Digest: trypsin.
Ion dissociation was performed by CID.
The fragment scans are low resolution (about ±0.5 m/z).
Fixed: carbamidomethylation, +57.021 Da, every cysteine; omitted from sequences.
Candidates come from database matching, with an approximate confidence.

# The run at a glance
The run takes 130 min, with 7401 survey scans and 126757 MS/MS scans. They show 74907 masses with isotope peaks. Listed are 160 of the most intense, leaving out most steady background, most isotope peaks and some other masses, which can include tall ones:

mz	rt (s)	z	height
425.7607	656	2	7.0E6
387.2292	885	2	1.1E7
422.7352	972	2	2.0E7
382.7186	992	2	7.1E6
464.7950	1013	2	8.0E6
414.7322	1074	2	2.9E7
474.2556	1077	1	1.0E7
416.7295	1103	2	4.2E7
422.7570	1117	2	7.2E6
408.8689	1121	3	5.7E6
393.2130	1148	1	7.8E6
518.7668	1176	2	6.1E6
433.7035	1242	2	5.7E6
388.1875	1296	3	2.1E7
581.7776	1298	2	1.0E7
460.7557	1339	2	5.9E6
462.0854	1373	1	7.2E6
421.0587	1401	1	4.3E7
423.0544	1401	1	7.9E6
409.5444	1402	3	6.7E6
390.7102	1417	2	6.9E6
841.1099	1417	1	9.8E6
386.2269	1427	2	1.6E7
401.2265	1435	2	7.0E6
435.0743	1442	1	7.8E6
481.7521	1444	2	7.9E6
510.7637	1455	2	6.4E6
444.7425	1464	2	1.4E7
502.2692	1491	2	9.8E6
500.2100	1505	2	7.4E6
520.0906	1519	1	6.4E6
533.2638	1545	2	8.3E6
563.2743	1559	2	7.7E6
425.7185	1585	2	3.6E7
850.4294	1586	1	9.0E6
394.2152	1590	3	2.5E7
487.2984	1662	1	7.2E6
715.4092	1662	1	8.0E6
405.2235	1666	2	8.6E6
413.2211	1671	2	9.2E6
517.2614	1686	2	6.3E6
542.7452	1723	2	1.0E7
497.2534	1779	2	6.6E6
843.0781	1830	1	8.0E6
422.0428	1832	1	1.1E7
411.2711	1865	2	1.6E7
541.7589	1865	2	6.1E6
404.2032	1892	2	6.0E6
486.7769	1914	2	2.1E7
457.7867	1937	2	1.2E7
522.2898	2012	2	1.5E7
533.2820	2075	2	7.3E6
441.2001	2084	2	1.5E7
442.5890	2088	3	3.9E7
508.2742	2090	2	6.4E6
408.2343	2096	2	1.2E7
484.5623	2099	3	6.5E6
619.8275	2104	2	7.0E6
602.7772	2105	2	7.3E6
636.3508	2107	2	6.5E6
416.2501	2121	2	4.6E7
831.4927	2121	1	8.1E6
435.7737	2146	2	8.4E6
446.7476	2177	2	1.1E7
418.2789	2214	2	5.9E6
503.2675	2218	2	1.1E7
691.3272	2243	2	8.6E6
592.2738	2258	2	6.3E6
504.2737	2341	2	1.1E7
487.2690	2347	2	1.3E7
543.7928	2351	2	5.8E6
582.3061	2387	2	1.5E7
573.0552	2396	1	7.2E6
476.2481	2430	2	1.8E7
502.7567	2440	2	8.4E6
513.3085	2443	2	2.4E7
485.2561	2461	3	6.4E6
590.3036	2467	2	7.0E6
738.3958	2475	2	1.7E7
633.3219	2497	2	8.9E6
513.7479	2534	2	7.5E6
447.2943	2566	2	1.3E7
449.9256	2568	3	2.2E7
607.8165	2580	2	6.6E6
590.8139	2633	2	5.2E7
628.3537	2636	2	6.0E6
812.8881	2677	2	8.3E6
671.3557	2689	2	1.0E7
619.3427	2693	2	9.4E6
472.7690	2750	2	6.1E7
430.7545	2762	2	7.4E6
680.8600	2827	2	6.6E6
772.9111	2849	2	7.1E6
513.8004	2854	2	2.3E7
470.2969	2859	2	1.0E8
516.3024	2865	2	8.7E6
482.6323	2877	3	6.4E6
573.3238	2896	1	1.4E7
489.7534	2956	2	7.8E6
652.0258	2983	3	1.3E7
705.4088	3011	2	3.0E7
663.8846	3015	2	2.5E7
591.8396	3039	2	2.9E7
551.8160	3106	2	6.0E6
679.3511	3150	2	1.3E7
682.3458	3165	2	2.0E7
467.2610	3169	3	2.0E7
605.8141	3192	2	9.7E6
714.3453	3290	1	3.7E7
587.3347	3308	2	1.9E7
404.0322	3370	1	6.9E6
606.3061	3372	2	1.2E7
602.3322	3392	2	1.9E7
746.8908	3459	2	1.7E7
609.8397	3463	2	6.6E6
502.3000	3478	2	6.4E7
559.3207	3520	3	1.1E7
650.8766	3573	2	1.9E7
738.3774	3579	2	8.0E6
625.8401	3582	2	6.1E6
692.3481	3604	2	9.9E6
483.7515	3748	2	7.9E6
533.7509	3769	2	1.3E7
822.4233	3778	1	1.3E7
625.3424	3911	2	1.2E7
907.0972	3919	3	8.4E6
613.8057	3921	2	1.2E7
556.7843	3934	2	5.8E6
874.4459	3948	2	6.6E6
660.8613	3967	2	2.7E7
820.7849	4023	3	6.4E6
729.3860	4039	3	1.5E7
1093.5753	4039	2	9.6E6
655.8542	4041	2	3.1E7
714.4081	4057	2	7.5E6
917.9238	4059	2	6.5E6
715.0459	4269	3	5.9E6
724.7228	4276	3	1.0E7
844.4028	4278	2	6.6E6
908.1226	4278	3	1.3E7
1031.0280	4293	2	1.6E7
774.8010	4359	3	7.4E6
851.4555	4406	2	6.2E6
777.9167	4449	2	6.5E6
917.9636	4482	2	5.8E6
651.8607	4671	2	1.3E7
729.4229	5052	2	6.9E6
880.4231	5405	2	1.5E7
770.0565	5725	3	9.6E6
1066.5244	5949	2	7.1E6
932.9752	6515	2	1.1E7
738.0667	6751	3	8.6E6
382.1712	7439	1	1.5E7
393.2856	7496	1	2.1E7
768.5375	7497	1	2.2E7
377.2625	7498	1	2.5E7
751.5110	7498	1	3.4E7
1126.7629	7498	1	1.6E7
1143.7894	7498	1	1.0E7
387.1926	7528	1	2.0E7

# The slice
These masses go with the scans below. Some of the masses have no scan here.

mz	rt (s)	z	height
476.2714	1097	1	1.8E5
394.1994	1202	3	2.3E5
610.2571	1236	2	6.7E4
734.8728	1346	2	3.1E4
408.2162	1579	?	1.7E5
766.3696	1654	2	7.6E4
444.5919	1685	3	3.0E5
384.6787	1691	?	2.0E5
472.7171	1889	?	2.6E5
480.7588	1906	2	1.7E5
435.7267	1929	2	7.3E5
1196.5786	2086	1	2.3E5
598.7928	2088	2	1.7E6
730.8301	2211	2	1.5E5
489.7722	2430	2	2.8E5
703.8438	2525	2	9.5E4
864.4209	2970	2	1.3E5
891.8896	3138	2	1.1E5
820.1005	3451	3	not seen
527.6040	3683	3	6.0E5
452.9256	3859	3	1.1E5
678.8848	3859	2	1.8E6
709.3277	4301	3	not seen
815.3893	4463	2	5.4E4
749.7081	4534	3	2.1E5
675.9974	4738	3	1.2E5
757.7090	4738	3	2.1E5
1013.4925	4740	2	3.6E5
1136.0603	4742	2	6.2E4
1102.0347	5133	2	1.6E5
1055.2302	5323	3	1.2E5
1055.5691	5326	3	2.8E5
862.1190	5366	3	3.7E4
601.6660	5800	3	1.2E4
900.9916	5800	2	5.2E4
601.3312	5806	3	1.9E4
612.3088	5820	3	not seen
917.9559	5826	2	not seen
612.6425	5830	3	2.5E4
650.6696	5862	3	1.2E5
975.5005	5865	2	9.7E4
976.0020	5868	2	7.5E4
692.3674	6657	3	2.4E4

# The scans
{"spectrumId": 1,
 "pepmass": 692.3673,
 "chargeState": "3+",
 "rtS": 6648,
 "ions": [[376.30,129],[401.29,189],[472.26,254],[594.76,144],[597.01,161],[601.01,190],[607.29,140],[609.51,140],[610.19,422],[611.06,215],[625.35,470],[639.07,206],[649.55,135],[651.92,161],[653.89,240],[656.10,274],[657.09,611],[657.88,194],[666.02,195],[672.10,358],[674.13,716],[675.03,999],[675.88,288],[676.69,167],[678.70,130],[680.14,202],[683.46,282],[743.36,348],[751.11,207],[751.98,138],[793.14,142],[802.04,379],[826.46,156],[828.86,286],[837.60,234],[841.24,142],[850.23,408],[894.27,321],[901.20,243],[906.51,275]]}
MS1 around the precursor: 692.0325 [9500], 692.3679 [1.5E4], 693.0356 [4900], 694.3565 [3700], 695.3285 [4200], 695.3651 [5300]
Peak labels:
mz,ion
401.29,y3 +LIR
472.26,y4 +A
743.36,y7 +GIT
850.23,y16 2+
376.30,b3 +DFL
802.04,b15 2+
837.60,b16 2+ +A
894.27,b17 2+ +L
906.51,y8 or y17 2+
First choice: DFLGTADYLATYGITALIR isolated at M+1
Reliability: likely

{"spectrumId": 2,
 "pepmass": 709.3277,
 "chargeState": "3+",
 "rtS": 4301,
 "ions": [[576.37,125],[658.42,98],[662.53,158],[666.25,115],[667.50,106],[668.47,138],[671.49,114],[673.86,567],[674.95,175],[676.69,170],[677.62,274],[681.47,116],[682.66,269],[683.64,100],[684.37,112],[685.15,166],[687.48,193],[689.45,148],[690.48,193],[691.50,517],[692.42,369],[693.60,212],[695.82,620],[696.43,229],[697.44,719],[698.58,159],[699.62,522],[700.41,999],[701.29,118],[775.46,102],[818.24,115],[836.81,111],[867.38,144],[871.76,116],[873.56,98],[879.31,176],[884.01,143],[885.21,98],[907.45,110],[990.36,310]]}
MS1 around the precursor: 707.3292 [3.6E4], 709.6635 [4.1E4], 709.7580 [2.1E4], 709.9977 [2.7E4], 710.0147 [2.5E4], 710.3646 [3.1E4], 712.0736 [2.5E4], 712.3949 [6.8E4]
Peak labels: -
First choice: no peptide assigned

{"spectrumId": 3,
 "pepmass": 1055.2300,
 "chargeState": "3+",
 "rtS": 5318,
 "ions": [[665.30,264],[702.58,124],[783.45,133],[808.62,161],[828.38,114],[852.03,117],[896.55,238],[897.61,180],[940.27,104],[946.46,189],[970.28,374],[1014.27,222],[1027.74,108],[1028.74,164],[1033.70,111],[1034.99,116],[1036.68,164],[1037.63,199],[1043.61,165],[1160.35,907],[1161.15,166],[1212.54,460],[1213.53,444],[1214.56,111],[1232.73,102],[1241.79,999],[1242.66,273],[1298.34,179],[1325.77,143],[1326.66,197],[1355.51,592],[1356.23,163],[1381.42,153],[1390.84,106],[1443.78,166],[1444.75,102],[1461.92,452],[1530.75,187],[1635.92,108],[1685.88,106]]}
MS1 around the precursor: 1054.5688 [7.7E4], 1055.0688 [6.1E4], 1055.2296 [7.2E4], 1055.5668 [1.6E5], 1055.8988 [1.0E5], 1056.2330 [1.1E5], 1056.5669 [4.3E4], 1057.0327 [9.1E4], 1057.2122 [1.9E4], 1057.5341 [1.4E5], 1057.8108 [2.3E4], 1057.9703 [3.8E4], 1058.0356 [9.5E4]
Peak labels:
mz,ion
946.46,y8
1443.78,y13
1530.75,y14 +S
1160.35,y21 2+
1241.79,y22 2+ +Y
1298.34,y23 2+ +I
1355.51,y24 2+ +N
1461.92,y26 2+ +NV
1232.73,y22-H2O 2+
808.62,b14-H2O 2+
852.03,b15-H2O 2+
1381.42,b25-H2O 2+
665.30,b6-NH3 or y18 3+
828.38,b7-NH3 or y22 3+
1444.75,y13 M+1
First choice: QLNVNIYPDNLHLVSPLSSLGEFEVPLR
Reliability: probable

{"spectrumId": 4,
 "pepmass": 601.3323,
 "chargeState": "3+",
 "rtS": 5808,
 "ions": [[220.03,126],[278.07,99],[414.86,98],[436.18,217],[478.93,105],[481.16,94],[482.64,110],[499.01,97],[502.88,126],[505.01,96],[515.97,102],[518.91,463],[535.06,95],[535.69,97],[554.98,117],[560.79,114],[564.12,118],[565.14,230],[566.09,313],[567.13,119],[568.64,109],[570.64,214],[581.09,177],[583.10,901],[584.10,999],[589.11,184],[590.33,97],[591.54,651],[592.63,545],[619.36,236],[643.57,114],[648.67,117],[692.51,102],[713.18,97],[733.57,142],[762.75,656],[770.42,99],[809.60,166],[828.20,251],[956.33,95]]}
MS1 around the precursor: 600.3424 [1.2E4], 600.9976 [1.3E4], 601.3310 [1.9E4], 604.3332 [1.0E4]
Peak labels:
mz,ion
278.07,y2 +MK
619.36,y5 +EIV
956.33,b9
535.69,b10 2+ +L
591.54,b11 2+ +L
713.18,b13 2+ +EI
762.75,b14 2+ +V
828.20,b15 2+ +M
481.16,b5-H2O
583.10,b11-H2O 2+
478.93,b9 2+ or y8-H2O 2+
First choice: LAQDASLQELLEIVMK isolated at M+1
Reliability: likely

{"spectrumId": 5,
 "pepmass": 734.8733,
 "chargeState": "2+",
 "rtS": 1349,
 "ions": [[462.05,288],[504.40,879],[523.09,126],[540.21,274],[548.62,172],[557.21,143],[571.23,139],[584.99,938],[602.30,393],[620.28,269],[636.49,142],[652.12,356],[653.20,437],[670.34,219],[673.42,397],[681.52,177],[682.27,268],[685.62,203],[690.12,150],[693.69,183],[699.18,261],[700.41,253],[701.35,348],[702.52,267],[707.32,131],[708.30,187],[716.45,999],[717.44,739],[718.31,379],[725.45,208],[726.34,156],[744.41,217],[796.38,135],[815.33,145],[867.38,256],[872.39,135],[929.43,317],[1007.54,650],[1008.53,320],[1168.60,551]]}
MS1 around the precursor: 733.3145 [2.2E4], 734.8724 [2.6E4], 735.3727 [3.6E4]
Peak labels:
mz,ion
602.30,y6
673.42,y7 +A
744.41,y8 +A
815.33,y9 +A
872.39,y10 +G
929.43,y11 +G
1168.60,y14 +PAA
584.99,y14 2+
620.28,y15 2+ +A
540.21,b7
725.45,b10 +GGA
796.38,b11 +A
867.38,b12 +A
707.32,b10-H2O
First choice: SAAAPAAGGAAAPAAESK
Reliability: probable

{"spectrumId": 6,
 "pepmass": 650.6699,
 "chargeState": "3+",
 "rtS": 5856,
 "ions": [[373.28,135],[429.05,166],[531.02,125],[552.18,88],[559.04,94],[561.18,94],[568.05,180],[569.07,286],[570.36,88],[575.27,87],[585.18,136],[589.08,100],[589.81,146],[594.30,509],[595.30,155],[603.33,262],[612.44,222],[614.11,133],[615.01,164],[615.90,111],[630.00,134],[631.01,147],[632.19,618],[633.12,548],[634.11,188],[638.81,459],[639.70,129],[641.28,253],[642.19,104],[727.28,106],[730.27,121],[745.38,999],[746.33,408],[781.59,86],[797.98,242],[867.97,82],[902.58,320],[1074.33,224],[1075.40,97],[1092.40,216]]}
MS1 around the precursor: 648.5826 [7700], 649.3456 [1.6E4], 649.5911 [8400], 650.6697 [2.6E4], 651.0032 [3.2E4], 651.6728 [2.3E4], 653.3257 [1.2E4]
Peak labels:
mz,ion
632.19,y5
745.38,y6 +I
373.28,y6 2+
531.02,y9 2+ +DSI
612.44,y10 2+ +Y
797.98,y13 2+ +EEL
614.11,b5
727.28,b6 +L
1092.40,b9 +YDS
781.59,b13 2+
902.58,b15 2+ +EI
594.30,b10-H2O 2+
603.33,b10 2+ or y10-H2O 2+
746.33,y6 M+1
First choice: ELLEELYDSIINEEIK
Reliability: probable

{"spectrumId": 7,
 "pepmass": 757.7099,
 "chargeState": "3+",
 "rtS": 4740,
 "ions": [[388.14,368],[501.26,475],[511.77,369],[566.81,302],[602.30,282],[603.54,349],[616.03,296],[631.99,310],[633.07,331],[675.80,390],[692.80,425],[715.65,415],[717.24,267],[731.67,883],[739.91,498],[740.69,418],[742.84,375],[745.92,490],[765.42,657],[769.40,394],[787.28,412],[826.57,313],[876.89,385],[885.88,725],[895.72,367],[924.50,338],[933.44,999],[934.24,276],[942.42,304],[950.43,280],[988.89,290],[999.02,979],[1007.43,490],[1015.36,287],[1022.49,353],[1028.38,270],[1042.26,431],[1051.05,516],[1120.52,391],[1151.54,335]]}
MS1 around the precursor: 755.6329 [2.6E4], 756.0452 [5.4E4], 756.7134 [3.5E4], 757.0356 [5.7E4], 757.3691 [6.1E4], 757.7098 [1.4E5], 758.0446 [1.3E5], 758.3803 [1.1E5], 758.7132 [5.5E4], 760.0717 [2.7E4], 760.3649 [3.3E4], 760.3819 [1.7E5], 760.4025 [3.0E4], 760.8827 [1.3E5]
Peak labels:
mz,ion
388.14,y3 +LQK
501.26,y4 +L
602.30,y5 +T
765.42,y6 +Y
1022.49,y8 +QE
1151.54,y9 +E
633.07,y10 2+ +I
742.84,y12 2+ +YG
1015.36,y16 2+
1051.05,y17 2+ +A
787.28,b7
950.43,b8 +Y
1007.43,b9 +G
1120.52,b10 +I
885.88,b15 2+
942.42,b16 2+ +L
999.02,b17 2+ +L
First choice: VAAEETWYGIEQEYTLLQK
Reliability: confident

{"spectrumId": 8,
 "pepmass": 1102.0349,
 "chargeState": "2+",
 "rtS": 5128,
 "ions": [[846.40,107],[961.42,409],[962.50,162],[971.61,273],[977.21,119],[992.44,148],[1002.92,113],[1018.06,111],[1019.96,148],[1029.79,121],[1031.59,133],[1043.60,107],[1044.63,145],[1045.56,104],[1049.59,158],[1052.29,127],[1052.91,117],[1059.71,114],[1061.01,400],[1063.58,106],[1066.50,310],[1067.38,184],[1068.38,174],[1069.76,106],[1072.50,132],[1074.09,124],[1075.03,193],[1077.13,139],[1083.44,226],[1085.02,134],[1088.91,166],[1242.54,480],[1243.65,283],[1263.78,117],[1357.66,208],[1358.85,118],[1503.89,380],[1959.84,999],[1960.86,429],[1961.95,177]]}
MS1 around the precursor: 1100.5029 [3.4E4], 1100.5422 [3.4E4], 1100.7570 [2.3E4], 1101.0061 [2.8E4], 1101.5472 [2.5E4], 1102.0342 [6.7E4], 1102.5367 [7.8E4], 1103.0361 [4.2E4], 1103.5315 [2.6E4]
Peak labels:
mz,ion
1242.54,y12
1357.66,y13 +D
846.40,b7
961.42,b8 +D
1959.84,b18
962.50,b8 M+1
1243.65,y12 M+1
1358.85,y13 M+1
1960.86,b18 M+1
First choice: VCCLSILDPGDSDIITTVPQ
Reliability: possible

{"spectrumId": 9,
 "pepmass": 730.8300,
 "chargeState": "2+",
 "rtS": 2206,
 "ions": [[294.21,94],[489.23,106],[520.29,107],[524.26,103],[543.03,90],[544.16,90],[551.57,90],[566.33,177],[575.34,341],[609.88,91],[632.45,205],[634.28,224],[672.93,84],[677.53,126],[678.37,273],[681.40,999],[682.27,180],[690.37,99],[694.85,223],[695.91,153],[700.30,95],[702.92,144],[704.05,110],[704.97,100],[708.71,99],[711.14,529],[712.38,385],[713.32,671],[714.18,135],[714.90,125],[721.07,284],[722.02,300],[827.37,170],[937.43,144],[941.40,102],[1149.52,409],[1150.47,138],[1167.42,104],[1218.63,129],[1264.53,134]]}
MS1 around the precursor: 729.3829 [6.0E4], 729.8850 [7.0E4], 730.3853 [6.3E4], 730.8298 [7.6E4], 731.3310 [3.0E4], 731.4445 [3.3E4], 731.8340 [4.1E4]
Peak labels:
mz,ion
294.21,y2 +FK
520.29,y4 +PE
634.28,y5 +N
937.43,y8 +STD
1149.52,y10 +PD
575.34,y10 2+
1264.53,y11 +D
681.40,y12 2+ +P
524.26,b5
827.37,b8 +STD
941.40,b9 +N
1167.42,b11 +PE
722.02,precursor-H2O 2+
First choice: VPDPDSTDNPEFK
Reliability: confident

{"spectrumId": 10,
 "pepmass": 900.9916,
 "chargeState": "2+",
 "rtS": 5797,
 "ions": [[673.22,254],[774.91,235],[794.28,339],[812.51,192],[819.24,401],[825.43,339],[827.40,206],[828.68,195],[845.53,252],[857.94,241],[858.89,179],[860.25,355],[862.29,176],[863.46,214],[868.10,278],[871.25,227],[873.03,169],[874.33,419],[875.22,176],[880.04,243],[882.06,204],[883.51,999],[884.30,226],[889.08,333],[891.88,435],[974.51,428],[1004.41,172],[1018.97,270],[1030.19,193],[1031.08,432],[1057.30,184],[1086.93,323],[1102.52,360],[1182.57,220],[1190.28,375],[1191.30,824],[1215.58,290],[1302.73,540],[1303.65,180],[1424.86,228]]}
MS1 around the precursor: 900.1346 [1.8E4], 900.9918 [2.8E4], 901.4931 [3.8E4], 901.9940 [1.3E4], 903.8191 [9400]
Peak labels:
mz,ion
845.53,y7
974.51,y8 +E
1102.52,y9 +Q
1215.58,y10 +L
1302.73,y11 +S
827.40,b8
1182.57,b11 +ELL
1424.86,b13 +EI
891.88,precursor-H2O 2+
1303.65,y11 M+1
First choice: LAQDASLQELLEIVMK
Reliability: probable

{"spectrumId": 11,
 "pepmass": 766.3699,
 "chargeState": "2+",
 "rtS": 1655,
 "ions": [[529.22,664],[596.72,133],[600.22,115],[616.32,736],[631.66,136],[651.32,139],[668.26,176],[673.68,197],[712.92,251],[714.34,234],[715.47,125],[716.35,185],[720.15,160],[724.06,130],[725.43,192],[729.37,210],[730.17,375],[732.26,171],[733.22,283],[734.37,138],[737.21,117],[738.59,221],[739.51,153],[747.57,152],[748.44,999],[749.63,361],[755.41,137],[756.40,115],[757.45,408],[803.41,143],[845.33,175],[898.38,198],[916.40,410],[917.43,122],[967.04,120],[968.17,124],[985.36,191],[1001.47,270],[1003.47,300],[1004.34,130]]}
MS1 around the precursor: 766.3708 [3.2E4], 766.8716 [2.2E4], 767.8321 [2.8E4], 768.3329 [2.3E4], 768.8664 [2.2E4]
Peak labels:
mz,ion
529.22,y4
616.32,y5 +S
729.37,y6 +L
1001.47,y9 +SGQ
803.41,b8
916.40,b9 +L
1003.47,b10 +S
600.22,b6-H2O
898.38,b9-H2O
985.36,b10-H2O
757.45,precursor-H2O 2+
917.43,b9 M+1
1004.34,b10 M+1
First choice: SVDTQSGQLSPQER
Reliability: probable

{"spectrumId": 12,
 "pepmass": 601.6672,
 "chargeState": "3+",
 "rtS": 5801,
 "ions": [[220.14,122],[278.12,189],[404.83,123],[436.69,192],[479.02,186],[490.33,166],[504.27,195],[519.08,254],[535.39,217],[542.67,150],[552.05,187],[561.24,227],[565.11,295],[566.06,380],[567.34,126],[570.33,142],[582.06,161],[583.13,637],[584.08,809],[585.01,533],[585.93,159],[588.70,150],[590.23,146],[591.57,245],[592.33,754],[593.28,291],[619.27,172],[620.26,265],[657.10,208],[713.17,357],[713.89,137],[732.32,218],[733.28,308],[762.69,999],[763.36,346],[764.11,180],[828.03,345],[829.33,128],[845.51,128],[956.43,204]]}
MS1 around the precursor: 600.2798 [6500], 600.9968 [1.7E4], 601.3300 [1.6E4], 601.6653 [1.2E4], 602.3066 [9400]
Peak labels:
mz,ion
278.12,y2 +MK
490.33,y4 +IV
619.27,y5 +E
732.32,y6 +L
845.51,y7 +L
552.05,y9 2+ +QE
956.43,b9
535.39,b10 2+ +L
713.17,b13 2+ +LEI
762.69,b14 2+ +V
828.03,b15 2+ +M
583.13,b11-H2O 2+
479.02,b9 2+ or y8-H2O 2+
First choice: LAQDASLQELLEIVMK isolated at M+2
Reliability: probable

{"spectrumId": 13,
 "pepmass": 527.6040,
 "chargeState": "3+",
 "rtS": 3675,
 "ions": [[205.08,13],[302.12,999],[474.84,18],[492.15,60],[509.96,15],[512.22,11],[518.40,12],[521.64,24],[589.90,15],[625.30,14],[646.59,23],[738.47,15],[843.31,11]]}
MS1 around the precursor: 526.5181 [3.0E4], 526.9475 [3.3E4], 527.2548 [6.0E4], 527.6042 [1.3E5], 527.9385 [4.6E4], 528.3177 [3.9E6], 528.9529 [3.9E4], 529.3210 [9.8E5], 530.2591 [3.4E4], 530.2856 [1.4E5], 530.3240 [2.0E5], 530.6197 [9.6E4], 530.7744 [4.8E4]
Peak labels:
mz,ion
512.22,y4
625.30,y5 +L
738.47,y6 +I
646.59,y11 2+
843.31,b7
521.64,precursor-H2O 3+
First choice: CELDDPLILIHDK
Reliability: probable

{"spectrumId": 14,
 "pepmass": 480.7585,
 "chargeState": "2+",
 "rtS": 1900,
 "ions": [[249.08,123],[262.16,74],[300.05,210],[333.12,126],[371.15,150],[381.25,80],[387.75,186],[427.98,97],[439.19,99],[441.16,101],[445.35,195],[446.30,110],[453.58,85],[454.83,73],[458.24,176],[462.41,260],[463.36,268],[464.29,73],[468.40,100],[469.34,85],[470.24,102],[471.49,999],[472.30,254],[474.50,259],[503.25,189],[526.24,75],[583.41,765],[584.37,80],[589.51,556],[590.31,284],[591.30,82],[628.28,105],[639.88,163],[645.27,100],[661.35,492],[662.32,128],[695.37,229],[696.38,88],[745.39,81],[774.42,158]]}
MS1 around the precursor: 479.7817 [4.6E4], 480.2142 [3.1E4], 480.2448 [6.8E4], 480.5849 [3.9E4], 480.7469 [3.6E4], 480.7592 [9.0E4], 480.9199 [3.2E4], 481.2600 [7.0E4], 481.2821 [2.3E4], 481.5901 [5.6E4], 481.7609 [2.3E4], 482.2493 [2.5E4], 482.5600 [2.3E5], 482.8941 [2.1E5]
Peak labels:
mz,ion
262.16,y2 +SR
333.12,y3 +A
503.25,y5 +GI
590.31,y6 +S
661.35,y7 +A
774.42,y8 +I
387.75,y8 2+
300.05,b3 +DAI
371.15,b4 +A
458.24,b5 +S
628.28,b7 +GI
471.49,precursor-H2O 2+
591.30,y6 M+1
662.32,y7 M+1
First choice: DAIASGIASR
Reliability: confident

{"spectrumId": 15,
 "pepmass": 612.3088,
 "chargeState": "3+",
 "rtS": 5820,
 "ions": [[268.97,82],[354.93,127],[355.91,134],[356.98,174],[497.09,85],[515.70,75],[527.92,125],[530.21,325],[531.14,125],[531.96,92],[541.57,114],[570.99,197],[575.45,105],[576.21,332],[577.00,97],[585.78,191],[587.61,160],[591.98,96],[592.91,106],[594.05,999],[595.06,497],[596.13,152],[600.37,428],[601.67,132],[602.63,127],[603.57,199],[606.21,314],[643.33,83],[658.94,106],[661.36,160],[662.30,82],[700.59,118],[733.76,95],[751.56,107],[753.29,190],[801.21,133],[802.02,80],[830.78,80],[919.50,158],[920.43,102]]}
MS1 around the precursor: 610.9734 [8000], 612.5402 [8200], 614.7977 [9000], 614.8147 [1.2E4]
Peak labels:
mz,ion
606.21,y6
753.29,y7 +F
587.61,y10 2+ +EEY
751.56,y13 2+ +TII
801.21,y14 2+ +V
661.36,b6
919.50,b8 +EE
658.94,b11 2+ +YFS
530.21,b5-H2O
643.33,b6-H2O
531.14,b5-H2O M+1
662.30,b6 M+1
920.43,b8 M+1
First choice: SFVTIIEEYFSTGDVK
Reliability: probable

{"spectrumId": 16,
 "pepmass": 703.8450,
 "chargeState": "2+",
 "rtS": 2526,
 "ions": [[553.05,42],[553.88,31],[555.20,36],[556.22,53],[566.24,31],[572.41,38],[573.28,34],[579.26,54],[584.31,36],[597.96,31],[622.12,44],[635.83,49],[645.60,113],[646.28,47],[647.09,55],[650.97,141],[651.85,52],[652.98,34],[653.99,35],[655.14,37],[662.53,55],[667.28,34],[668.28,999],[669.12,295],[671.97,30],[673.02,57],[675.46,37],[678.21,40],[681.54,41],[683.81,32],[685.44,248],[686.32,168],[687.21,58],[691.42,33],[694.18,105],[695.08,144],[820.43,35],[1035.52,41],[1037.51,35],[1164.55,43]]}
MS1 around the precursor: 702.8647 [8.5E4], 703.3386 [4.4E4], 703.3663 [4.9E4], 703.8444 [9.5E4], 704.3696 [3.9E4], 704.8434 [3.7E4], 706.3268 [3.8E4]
Peak labels:
mz,ion
579.26,y5
820.43,y7 +LQ
1035.52,y9 +SQ
1164.55,y10 +E
695.08,precursor-H2O 2+
First choice: LEESQLQTAMEK
Reliability: probable

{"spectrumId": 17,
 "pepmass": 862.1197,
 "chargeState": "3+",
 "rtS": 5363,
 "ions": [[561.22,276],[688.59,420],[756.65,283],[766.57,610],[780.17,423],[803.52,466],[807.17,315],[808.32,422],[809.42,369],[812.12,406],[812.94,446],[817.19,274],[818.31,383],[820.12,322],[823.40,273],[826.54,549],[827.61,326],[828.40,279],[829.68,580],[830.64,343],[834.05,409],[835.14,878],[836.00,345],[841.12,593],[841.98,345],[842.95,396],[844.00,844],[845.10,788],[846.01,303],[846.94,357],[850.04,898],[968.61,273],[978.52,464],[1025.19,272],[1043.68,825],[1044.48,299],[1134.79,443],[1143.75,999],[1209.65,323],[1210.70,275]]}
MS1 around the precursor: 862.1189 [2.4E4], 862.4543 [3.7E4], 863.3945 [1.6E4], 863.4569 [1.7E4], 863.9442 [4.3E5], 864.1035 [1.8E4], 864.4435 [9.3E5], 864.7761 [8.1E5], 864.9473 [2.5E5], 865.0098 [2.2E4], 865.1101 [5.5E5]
Peak labels:
mz,ion
561.22,y5
688.59,y12 2+
1043.68,y19 2+
1143.75,y21 2+ +TV
968.61,b9
1209.65,b12 +GAL
1210.70,b12 M+1
First choice: NAITVLQDLGALTQNEQLTDLGEK
Reliability: probable

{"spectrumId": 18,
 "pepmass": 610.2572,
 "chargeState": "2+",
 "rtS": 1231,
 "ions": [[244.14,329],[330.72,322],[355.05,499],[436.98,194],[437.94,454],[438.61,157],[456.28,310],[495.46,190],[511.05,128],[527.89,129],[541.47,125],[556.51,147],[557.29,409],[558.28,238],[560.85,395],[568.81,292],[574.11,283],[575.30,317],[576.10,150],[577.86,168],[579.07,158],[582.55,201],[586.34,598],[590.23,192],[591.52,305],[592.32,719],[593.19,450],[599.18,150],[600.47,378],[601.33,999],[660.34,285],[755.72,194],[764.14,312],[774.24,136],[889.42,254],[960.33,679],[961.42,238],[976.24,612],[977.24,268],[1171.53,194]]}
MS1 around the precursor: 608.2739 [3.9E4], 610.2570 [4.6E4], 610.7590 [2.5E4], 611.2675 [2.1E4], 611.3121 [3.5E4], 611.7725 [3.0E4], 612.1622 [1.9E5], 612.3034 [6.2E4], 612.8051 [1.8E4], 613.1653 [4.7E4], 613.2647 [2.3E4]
Peak labels:
mz,ion
244.14,y2 +PK
456.28,y4 +PD
774.24,y7 +CSA
889.42,y8 +D
960.33,y9 +A
560.85,y10 2+ +C
764.14,b7
976.24,b9 +PD
601.33,precursor-H2O 2+
961.42,y9 M+1
977.24,b9 M+1
First choice: VCADCSAPDPK
Reliability: confident

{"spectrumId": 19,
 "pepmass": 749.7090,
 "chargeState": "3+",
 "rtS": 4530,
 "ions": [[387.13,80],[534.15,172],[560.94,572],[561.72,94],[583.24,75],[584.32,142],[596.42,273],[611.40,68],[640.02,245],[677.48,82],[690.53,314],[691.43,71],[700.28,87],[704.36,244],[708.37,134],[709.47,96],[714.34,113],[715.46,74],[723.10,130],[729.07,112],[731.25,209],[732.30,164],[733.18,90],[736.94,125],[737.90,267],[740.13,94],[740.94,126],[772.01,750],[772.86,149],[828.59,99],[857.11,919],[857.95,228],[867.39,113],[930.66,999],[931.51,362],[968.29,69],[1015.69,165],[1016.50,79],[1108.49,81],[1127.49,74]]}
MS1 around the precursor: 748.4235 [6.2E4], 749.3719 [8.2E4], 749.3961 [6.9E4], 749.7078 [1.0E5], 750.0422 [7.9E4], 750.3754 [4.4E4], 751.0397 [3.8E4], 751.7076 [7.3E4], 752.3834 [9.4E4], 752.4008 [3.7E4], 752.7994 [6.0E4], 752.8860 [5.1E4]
Peak labels:
mz,ion
560.94,y10 2+
596.42,y11 2+ +A
640.02,y12 2+ +S
690.53,y13 2+ +T
772.01,y14 2+ +Y
828.59,y15 2+ +I
857.11,y16 2+ +G
930.66,y17 2+ +F
1015.69,y19 2+ +GL
677.48,y19 3+
387.13,b4
534.15,b5 +F
704.36,b7 +GI
867.39,b8 +Y
968.29,b9 +T
1108.49,b11-H2O
First choice: DTGLFGIYTSAPPDALHDLSR isolated at M+1
Reliability: confident

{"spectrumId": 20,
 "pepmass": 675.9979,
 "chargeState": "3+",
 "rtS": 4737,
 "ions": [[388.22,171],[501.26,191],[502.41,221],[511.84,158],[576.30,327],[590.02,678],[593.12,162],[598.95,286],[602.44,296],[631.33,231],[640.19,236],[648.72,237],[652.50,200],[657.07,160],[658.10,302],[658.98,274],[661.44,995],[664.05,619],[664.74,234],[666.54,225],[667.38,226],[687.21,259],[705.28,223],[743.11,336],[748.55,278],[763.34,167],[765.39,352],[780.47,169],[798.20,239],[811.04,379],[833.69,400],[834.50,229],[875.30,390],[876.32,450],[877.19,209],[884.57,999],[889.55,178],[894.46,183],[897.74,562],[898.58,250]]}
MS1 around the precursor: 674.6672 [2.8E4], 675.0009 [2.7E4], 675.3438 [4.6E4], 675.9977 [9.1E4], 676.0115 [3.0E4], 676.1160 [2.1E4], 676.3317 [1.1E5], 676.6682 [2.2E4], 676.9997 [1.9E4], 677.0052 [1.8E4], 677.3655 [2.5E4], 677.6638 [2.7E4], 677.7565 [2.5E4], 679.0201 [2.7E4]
Peak labels:
mz,ion
388.22,y3 +LQK
501.26,y4 +L
602.44,y5 +T
765.39,y6 +Y
894.46,y7 +E
511.84,y8 2+ +Q
576.30,y9 2+ +E
661.44,y11 2+ +GI
743.11,y12 2+ +Y
884.57,y14 2+ +PW
705.28,b5
875.30,b7 +GI
631.33,b10 2+ +EQE
763.34,b12 2+ +YT
876.32,b14 2+ +LL
687.21,b5-H2O
811.04,b13-H2O 2+
First choice: EEPWYGIEQEYTLLQK
Reliability: confident

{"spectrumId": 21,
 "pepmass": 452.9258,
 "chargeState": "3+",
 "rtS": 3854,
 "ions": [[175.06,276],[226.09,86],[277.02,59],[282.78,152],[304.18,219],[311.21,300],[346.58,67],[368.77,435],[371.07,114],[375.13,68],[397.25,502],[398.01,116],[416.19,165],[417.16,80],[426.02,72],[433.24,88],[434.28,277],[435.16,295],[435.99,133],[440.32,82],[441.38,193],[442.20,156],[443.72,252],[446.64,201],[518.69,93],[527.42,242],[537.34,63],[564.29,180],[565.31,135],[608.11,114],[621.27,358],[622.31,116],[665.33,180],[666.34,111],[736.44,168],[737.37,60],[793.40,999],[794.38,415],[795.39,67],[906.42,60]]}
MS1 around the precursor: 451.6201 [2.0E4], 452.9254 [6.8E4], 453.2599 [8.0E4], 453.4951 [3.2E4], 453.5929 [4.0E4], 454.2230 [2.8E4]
Peak labels:
mz,ion
175.06,y1 +R
304.18,y2 +E
226.09,y3 2+ +F
564.29,y4 +L
282.78,y4 2+
621.27,y5 +G
346.58,y6 2+ +A
375.13,y7 2+ +G
537.34,b5
665.33,b7 +AG
736.44,b8 +A
368.77,b8 2+
793.40,b9 +G
397.25,b9 2+
906.42,b10 +L
527.42,b11 2+ +F
433.24,y3-H2O
311.21,b3 or y5 2+
622.31,y5 M+1
737.37,b8 M+1
794.38,b9 M+1
First choice: NPVIIAGAGLFER
Reliability: confident

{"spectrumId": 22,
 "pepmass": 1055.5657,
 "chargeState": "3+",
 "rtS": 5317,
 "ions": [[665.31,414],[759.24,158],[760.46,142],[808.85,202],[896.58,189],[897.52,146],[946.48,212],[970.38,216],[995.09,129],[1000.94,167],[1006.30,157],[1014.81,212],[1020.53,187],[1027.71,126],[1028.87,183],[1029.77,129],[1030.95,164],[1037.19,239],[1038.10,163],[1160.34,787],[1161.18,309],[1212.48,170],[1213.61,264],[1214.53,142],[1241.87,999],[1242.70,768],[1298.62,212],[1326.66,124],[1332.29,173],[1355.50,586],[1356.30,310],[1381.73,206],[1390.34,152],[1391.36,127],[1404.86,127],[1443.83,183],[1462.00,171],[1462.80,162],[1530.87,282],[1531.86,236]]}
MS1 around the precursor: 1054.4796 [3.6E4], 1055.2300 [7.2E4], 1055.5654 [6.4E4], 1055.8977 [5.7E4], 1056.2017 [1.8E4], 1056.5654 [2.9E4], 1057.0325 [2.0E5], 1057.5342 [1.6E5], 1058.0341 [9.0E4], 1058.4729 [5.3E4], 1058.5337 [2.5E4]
Peak labels:
mz,ion
946.48,y8
1443.83,y13
1530.87,y14 +S
1160.34,y21 2+
1241.87,y22 2+ +Y
1298.62,y23 2+ +I
1355.50,y24 2+ +N
1462.00,y26 2+ +NV
1390.34,b25 2+
665.31,y18 3+ or b6-NH3
1404.86,y25 2+ or b12-NH3
1531.86,y14 M+1
First choice: QLNVNIYPDNLHLVSPLSSLGEFEVPLR isolated at M+1
Reliability: probable

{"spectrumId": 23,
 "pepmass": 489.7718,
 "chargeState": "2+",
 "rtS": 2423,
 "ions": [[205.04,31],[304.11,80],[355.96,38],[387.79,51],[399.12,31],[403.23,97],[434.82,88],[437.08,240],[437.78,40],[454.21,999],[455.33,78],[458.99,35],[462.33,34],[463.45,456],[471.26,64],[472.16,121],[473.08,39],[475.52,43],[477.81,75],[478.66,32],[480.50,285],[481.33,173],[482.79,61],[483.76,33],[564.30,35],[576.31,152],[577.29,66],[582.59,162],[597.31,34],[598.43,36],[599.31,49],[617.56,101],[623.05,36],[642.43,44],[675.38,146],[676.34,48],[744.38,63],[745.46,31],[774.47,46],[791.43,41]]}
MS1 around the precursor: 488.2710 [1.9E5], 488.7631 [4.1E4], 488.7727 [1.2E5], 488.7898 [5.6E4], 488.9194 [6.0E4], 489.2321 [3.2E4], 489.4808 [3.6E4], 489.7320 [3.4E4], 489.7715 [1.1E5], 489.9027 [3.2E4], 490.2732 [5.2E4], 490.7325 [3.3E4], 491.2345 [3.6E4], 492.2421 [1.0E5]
Peak labels:
mz,ion
576.31,y5
675.38,y6 +V
774.47,y7 +V
387.79,y7 2+
205.04,b2 +GF
304.11,b3 +V
403.23,b4 +V
577.29,b6 +SS
471.26,y4-H2O
472.16,b5-H2O or y4-NH3
676.34,y6 M+1
First choice: GFVVSSLNR
Reliability: confident

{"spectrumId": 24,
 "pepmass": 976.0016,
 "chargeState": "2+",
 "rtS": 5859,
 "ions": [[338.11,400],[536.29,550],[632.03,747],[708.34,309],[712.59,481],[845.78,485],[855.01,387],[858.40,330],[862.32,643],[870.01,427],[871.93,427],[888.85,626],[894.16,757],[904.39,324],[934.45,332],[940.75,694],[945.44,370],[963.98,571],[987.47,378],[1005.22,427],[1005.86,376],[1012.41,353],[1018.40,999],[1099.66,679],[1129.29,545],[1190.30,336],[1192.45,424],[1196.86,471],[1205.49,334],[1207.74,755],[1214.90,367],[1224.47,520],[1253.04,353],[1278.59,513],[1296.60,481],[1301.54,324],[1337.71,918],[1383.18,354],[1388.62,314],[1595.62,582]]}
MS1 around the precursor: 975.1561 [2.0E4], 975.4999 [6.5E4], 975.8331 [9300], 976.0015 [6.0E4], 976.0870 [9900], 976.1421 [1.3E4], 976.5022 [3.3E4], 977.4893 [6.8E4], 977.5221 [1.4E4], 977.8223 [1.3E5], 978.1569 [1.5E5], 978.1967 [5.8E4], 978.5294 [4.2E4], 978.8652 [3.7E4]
Peak labels:
mz,ion
858.40,y7
945.44,y8 +S
1205.49,b10
338.11,b3-H2O
987.47,b8-H2O
First choice: ELLEELYDSIINEEIK isolated at M+1
Reliability: likely

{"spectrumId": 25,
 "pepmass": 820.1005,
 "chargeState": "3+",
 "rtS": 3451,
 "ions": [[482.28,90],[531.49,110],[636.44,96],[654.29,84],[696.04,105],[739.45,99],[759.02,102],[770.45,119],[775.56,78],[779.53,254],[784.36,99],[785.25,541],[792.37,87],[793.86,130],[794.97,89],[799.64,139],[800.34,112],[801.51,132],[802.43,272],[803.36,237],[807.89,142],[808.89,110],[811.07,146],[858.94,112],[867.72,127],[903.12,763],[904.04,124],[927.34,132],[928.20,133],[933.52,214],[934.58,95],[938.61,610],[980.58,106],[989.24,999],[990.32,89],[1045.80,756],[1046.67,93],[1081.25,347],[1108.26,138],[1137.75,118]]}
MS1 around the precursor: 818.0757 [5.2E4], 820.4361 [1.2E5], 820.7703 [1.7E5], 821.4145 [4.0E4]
Peak labels:
mz,ion
933.52,y9
531.49,y10 2+ +K
696.04,y13 2+ +SLE
739.45,y14 2+ +S
867.72,y16 2+ +QQ
903.12,y17 2+ +A
938.61,y18 2+ +A
989.24,y19 2+ +T
1045.80,y20 2+ +L
1081.25,y21 2+ +A
1137.75,y22 2+ +L
759.02,y22 3+
482.28,b5
654.29,b7 +TA
636.44,b7-H2O
934.58,y9 M+1
First choice: SPLALTAAQQSSLEKPDAAALGYR
Reliability: confident

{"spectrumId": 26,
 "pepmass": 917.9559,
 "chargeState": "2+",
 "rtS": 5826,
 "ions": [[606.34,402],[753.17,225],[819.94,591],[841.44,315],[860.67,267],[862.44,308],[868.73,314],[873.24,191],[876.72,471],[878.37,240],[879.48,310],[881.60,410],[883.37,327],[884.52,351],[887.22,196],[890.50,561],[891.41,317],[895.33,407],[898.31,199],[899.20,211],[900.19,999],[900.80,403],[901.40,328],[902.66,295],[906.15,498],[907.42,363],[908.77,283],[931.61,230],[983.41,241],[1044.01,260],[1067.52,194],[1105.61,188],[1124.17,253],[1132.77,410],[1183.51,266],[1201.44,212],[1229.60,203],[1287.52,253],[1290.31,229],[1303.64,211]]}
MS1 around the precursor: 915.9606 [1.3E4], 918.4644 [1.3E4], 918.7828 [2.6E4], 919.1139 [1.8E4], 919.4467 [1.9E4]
Peak labels:
mz,ion
606.34,y6
753.17,y7 +F
1287.52,y11
1229.60,b10
908.77,precursor-H2O 2+
First choice: SFVTIIEEYFSTGDVK
Reliability: possible

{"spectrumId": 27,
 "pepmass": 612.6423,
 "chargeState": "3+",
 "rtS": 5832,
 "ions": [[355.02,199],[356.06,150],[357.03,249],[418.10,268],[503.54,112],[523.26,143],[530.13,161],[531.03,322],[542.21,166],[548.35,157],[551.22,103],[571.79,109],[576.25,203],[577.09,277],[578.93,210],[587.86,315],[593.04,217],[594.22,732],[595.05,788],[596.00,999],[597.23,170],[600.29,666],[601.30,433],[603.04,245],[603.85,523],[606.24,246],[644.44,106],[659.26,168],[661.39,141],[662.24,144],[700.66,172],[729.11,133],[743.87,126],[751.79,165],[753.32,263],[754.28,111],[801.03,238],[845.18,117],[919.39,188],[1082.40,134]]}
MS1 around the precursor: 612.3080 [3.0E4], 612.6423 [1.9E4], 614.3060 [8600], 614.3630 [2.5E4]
Peak labels:
mz,ion
418.10,y4
606.24,y6 +ST
753.32,y7 +F
523.26,y9 2+ +EY
587.86,y10 2+ +E
644.44,y11 2+ +I
751.79,y13 2+ +TI
801.03,y14 2+ +V
548.35,b5
661.39,b6 +I
919.39,b8 +EE
1082.40,b9 +Y
542.21,b9 2+
659.26,b11 2+ +FS
845.18,b15 2+
700.66,y12 2+ or b12-H2O 2+
754.28,y7 M+1
First choice: SFVTIIEEYFSTGDVK isolated at M+1
Reliability: confident

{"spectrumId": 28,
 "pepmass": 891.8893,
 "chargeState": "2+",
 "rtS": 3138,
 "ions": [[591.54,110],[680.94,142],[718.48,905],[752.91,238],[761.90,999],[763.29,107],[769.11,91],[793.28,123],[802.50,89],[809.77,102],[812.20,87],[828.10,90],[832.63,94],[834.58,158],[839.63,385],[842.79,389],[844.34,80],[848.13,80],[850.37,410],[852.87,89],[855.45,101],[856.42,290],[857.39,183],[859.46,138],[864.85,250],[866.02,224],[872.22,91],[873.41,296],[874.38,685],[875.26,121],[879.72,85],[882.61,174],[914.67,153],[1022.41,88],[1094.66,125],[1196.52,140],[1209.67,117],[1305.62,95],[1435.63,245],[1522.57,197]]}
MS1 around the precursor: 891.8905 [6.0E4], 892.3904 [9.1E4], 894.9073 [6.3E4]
Peak labels:
mz,ion
591.54,y5
1094.66,y9
1209.67,y10 +D
1435.63,y12 +PE
718.48,y12 2+
1522.57,y13 +S
761.90,y13 2+
1305.62,b11
802.50,y7-NH3
First choice: IFSPEDDCEVIESDK
Reliability: probable

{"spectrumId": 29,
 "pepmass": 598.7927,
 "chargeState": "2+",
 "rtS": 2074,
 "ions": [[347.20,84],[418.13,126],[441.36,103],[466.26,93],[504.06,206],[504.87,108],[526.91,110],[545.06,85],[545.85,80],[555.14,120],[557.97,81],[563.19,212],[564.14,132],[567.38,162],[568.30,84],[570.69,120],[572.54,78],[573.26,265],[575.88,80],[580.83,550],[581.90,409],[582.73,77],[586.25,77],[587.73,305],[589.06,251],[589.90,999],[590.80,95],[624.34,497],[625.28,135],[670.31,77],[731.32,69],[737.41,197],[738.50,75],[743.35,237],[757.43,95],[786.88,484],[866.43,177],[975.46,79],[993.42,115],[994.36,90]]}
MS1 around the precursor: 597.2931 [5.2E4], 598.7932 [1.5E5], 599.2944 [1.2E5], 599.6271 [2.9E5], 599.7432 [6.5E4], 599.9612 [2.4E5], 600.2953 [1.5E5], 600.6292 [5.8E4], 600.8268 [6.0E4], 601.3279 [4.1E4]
Peak labels:
mz,ion
466.26,y4
567.38,y5 +T
624.34,y6 +G
737.41,y7 +I
866.43,y8 +E
526.91,y10 2+ +GE
573.26,b6
731.32,b8 +GT
993.42,b10 +YV
555.14,b6-H2O
975.46,b10-H2O
589.90,precursor-H2O 2+
625.28,y6 M+1
738.50,y7 M+1
994.36,b10 M+1
First choice: GSGEEIGTYVGK
Reliability: confident

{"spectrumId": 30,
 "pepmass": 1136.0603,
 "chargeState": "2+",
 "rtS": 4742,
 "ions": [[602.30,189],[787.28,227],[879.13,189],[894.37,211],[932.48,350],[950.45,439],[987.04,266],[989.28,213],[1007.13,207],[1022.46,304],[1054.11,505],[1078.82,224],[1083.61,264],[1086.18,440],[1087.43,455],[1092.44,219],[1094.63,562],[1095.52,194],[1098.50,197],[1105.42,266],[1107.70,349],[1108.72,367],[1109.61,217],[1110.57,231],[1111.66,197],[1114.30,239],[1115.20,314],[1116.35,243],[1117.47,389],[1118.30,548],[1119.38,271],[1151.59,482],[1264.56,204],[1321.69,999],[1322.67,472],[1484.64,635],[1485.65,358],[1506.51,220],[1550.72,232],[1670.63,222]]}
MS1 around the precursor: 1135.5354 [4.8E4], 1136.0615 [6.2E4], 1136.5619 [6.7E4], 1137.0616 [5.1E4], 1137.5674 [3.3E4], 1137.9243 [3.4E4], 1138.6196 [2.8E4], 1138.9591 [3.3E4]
The same neutral mass as scan 7, at another charge and at about the same time. Recurring here: scan 7's b7, b8, y5, y8 and y9.
Peak labels:
mz,ion
602.30,y5
894.37,y7 +EY
1022.46,y8 +Q
1151.59,y9 +E
1264.56,y10 +I
1321.69,y11 +G
1484.64,y12 +Y
787.28,b7
950.45,b8 +Y
932.48,b8-H2O
1322.67,y11 M+1
1485.65,y12 M+1
First choice: VAAEETWYGIEQEYTLLQK
Reliability: confident

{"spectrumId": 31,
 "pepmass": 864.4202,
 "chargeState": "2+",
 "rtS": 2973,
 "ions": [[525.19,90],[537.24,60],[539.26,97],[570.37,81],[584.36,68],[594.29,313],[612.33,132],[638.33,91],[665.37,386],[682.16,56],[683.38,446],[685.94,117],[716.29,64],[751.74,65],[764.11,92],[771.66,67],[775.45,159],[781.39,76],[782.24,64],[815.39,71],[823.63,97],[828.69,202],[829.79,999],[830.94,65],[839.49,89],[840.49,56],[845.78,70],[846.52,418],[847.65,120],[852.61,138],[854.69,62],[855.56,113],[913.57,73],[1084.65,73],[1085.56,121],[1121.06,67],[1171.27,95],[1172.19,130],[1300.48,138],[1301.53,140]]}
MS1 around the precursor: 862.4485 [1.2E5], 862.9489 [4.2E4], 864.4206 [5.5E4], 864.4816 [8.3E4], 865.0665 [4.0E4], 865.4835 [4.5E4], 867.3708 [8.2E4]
Peak labels:
mz,ion
682.16,y6
1300.48,y13
764.11,y15 2+ +LI
665.37,y6-NH3
683.38,b7-H2O
839.49,b9-H2O
1084.65,b12-H2O
840.49,b9-H2O M+1
1301.53,y13 M+1
First choice: VTLIGCGGVTSGEDAYK isolated at M+1
Reliability: possible

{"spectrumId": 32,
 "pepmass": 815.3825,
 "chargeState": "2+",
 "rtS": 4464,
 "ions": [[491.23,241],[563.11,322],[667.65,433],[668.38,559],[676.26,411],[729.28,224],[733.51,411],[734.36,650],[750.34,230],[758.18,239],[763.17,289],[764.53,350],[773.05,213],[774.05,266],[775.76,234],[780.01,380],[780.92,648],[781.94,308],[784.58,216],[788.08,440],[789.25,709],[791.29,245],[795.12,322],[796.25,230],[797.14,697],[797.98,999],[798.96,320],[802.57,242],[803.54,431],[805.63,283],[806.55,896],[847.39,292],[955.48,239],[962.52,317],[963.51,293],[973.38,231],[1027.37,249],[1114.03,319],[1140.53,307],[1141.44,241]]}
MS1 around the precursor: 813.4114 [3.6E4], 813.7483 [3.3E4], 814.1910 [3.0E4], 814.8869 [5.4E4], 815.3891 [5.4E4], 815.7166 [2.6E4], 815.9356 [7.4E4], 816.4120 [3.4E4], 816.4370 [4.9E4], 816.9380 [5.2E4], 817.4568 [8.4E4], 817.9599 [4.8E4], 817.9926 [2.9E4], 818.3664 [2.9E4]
Peak labels:
mz,ion
1140.53,y8
733.51,y11 2+ +PEV
1027.37,y7 or b8
1141.44,y8 M+1
First choice: YPEVIDFYEYYK isolated at M+1
Reliability: unlikely

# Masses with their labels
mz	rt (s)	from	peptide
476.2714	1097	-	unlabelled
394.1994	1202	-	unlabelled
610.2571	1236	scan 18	VCADCSAPDPK
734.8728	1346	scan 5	SAAAPAAGGAAAPAAESK
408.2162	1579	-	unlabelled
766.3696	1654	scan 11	SVDTQSGQLSPQER
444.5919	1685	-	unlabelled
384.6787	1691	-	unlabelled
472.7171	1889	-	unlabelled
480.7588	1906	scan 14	DAIASGIASR
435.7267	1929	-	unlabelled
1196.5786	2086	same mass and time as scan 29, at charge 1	GSGEEIGTYVGK
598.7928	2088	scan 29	GSGEEIGTYVGK
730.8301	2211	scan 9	VPDPDSTDNPEFK
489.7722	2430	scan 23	GFVVSSLNR
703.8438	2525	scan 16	LEESQLQTAMEK
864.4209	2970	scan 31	VTLIGCGGVTSGEDAYK isolated at M+1 (uncertain)
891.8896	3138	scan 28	IFSPEDDCEVIESDK
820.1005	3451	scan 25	SPLALTAAQQSSLEKPDAAALGYR
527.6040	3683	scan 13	CELDDPLILIHDK
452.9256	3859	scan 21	NPVIIAGAGLFER
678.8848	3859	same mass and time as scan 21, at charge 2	NPVIIAGAGLFER
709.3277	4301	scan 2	unlabelled
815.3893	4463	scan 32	YPEVIDFYEYYK isolated at M+1 (only a guess)
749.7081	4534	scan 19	DTGLFGIYTSAPPDALHDLSR isolated at M+1
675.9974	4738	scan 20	EEPWYGIEQEYTLLQK
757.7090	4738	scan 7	VAAEETWYGIEQEYTLLQK
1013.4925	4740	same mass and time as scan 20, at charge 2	EEPWYGIEQEYTLLQK
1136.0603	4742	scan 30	VAAEETWYGIEQEYTLLQK
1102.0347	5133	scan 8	VCCLSILDPGDSDIITTVPQ (uncertain)
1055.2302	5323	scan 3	QLNVNIYPDNLHLVSPLSSLGEFEVPLR
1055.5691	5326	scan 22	QLNVNIYPDNLHLVSPLSSLGEFEVPLR isolated at M+1
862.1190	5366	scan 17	NAITVLQDLGALTQNEQLTDLGEK
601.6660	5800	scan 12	LAQDASLQELLEIVMK isolated at M+2
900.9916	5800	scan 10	LAQDASLQELLEIVMK
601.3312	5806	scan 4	LAQDASLQELLEIVMK isolated at M+1 (uncertain)
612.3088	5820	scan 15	SFVTIIEEYFSTGDVK
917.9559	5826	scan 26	SFVTIIEEYFSTGDVK (uncertain)
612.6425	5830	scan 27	SFVTIIEEYFSTGDVK isolated at M+1
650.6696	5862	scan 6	ELLEELYDSIINEEIK
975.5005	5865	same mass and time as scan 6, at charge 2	ELLEELYDSIINEEIK
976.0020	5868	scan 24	ELLEELYDSIINEEIK isolated at M+1 (uncertain)
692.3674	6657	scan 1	DFLGTADYLATYGITALIR isolated at M+1 (uncertain)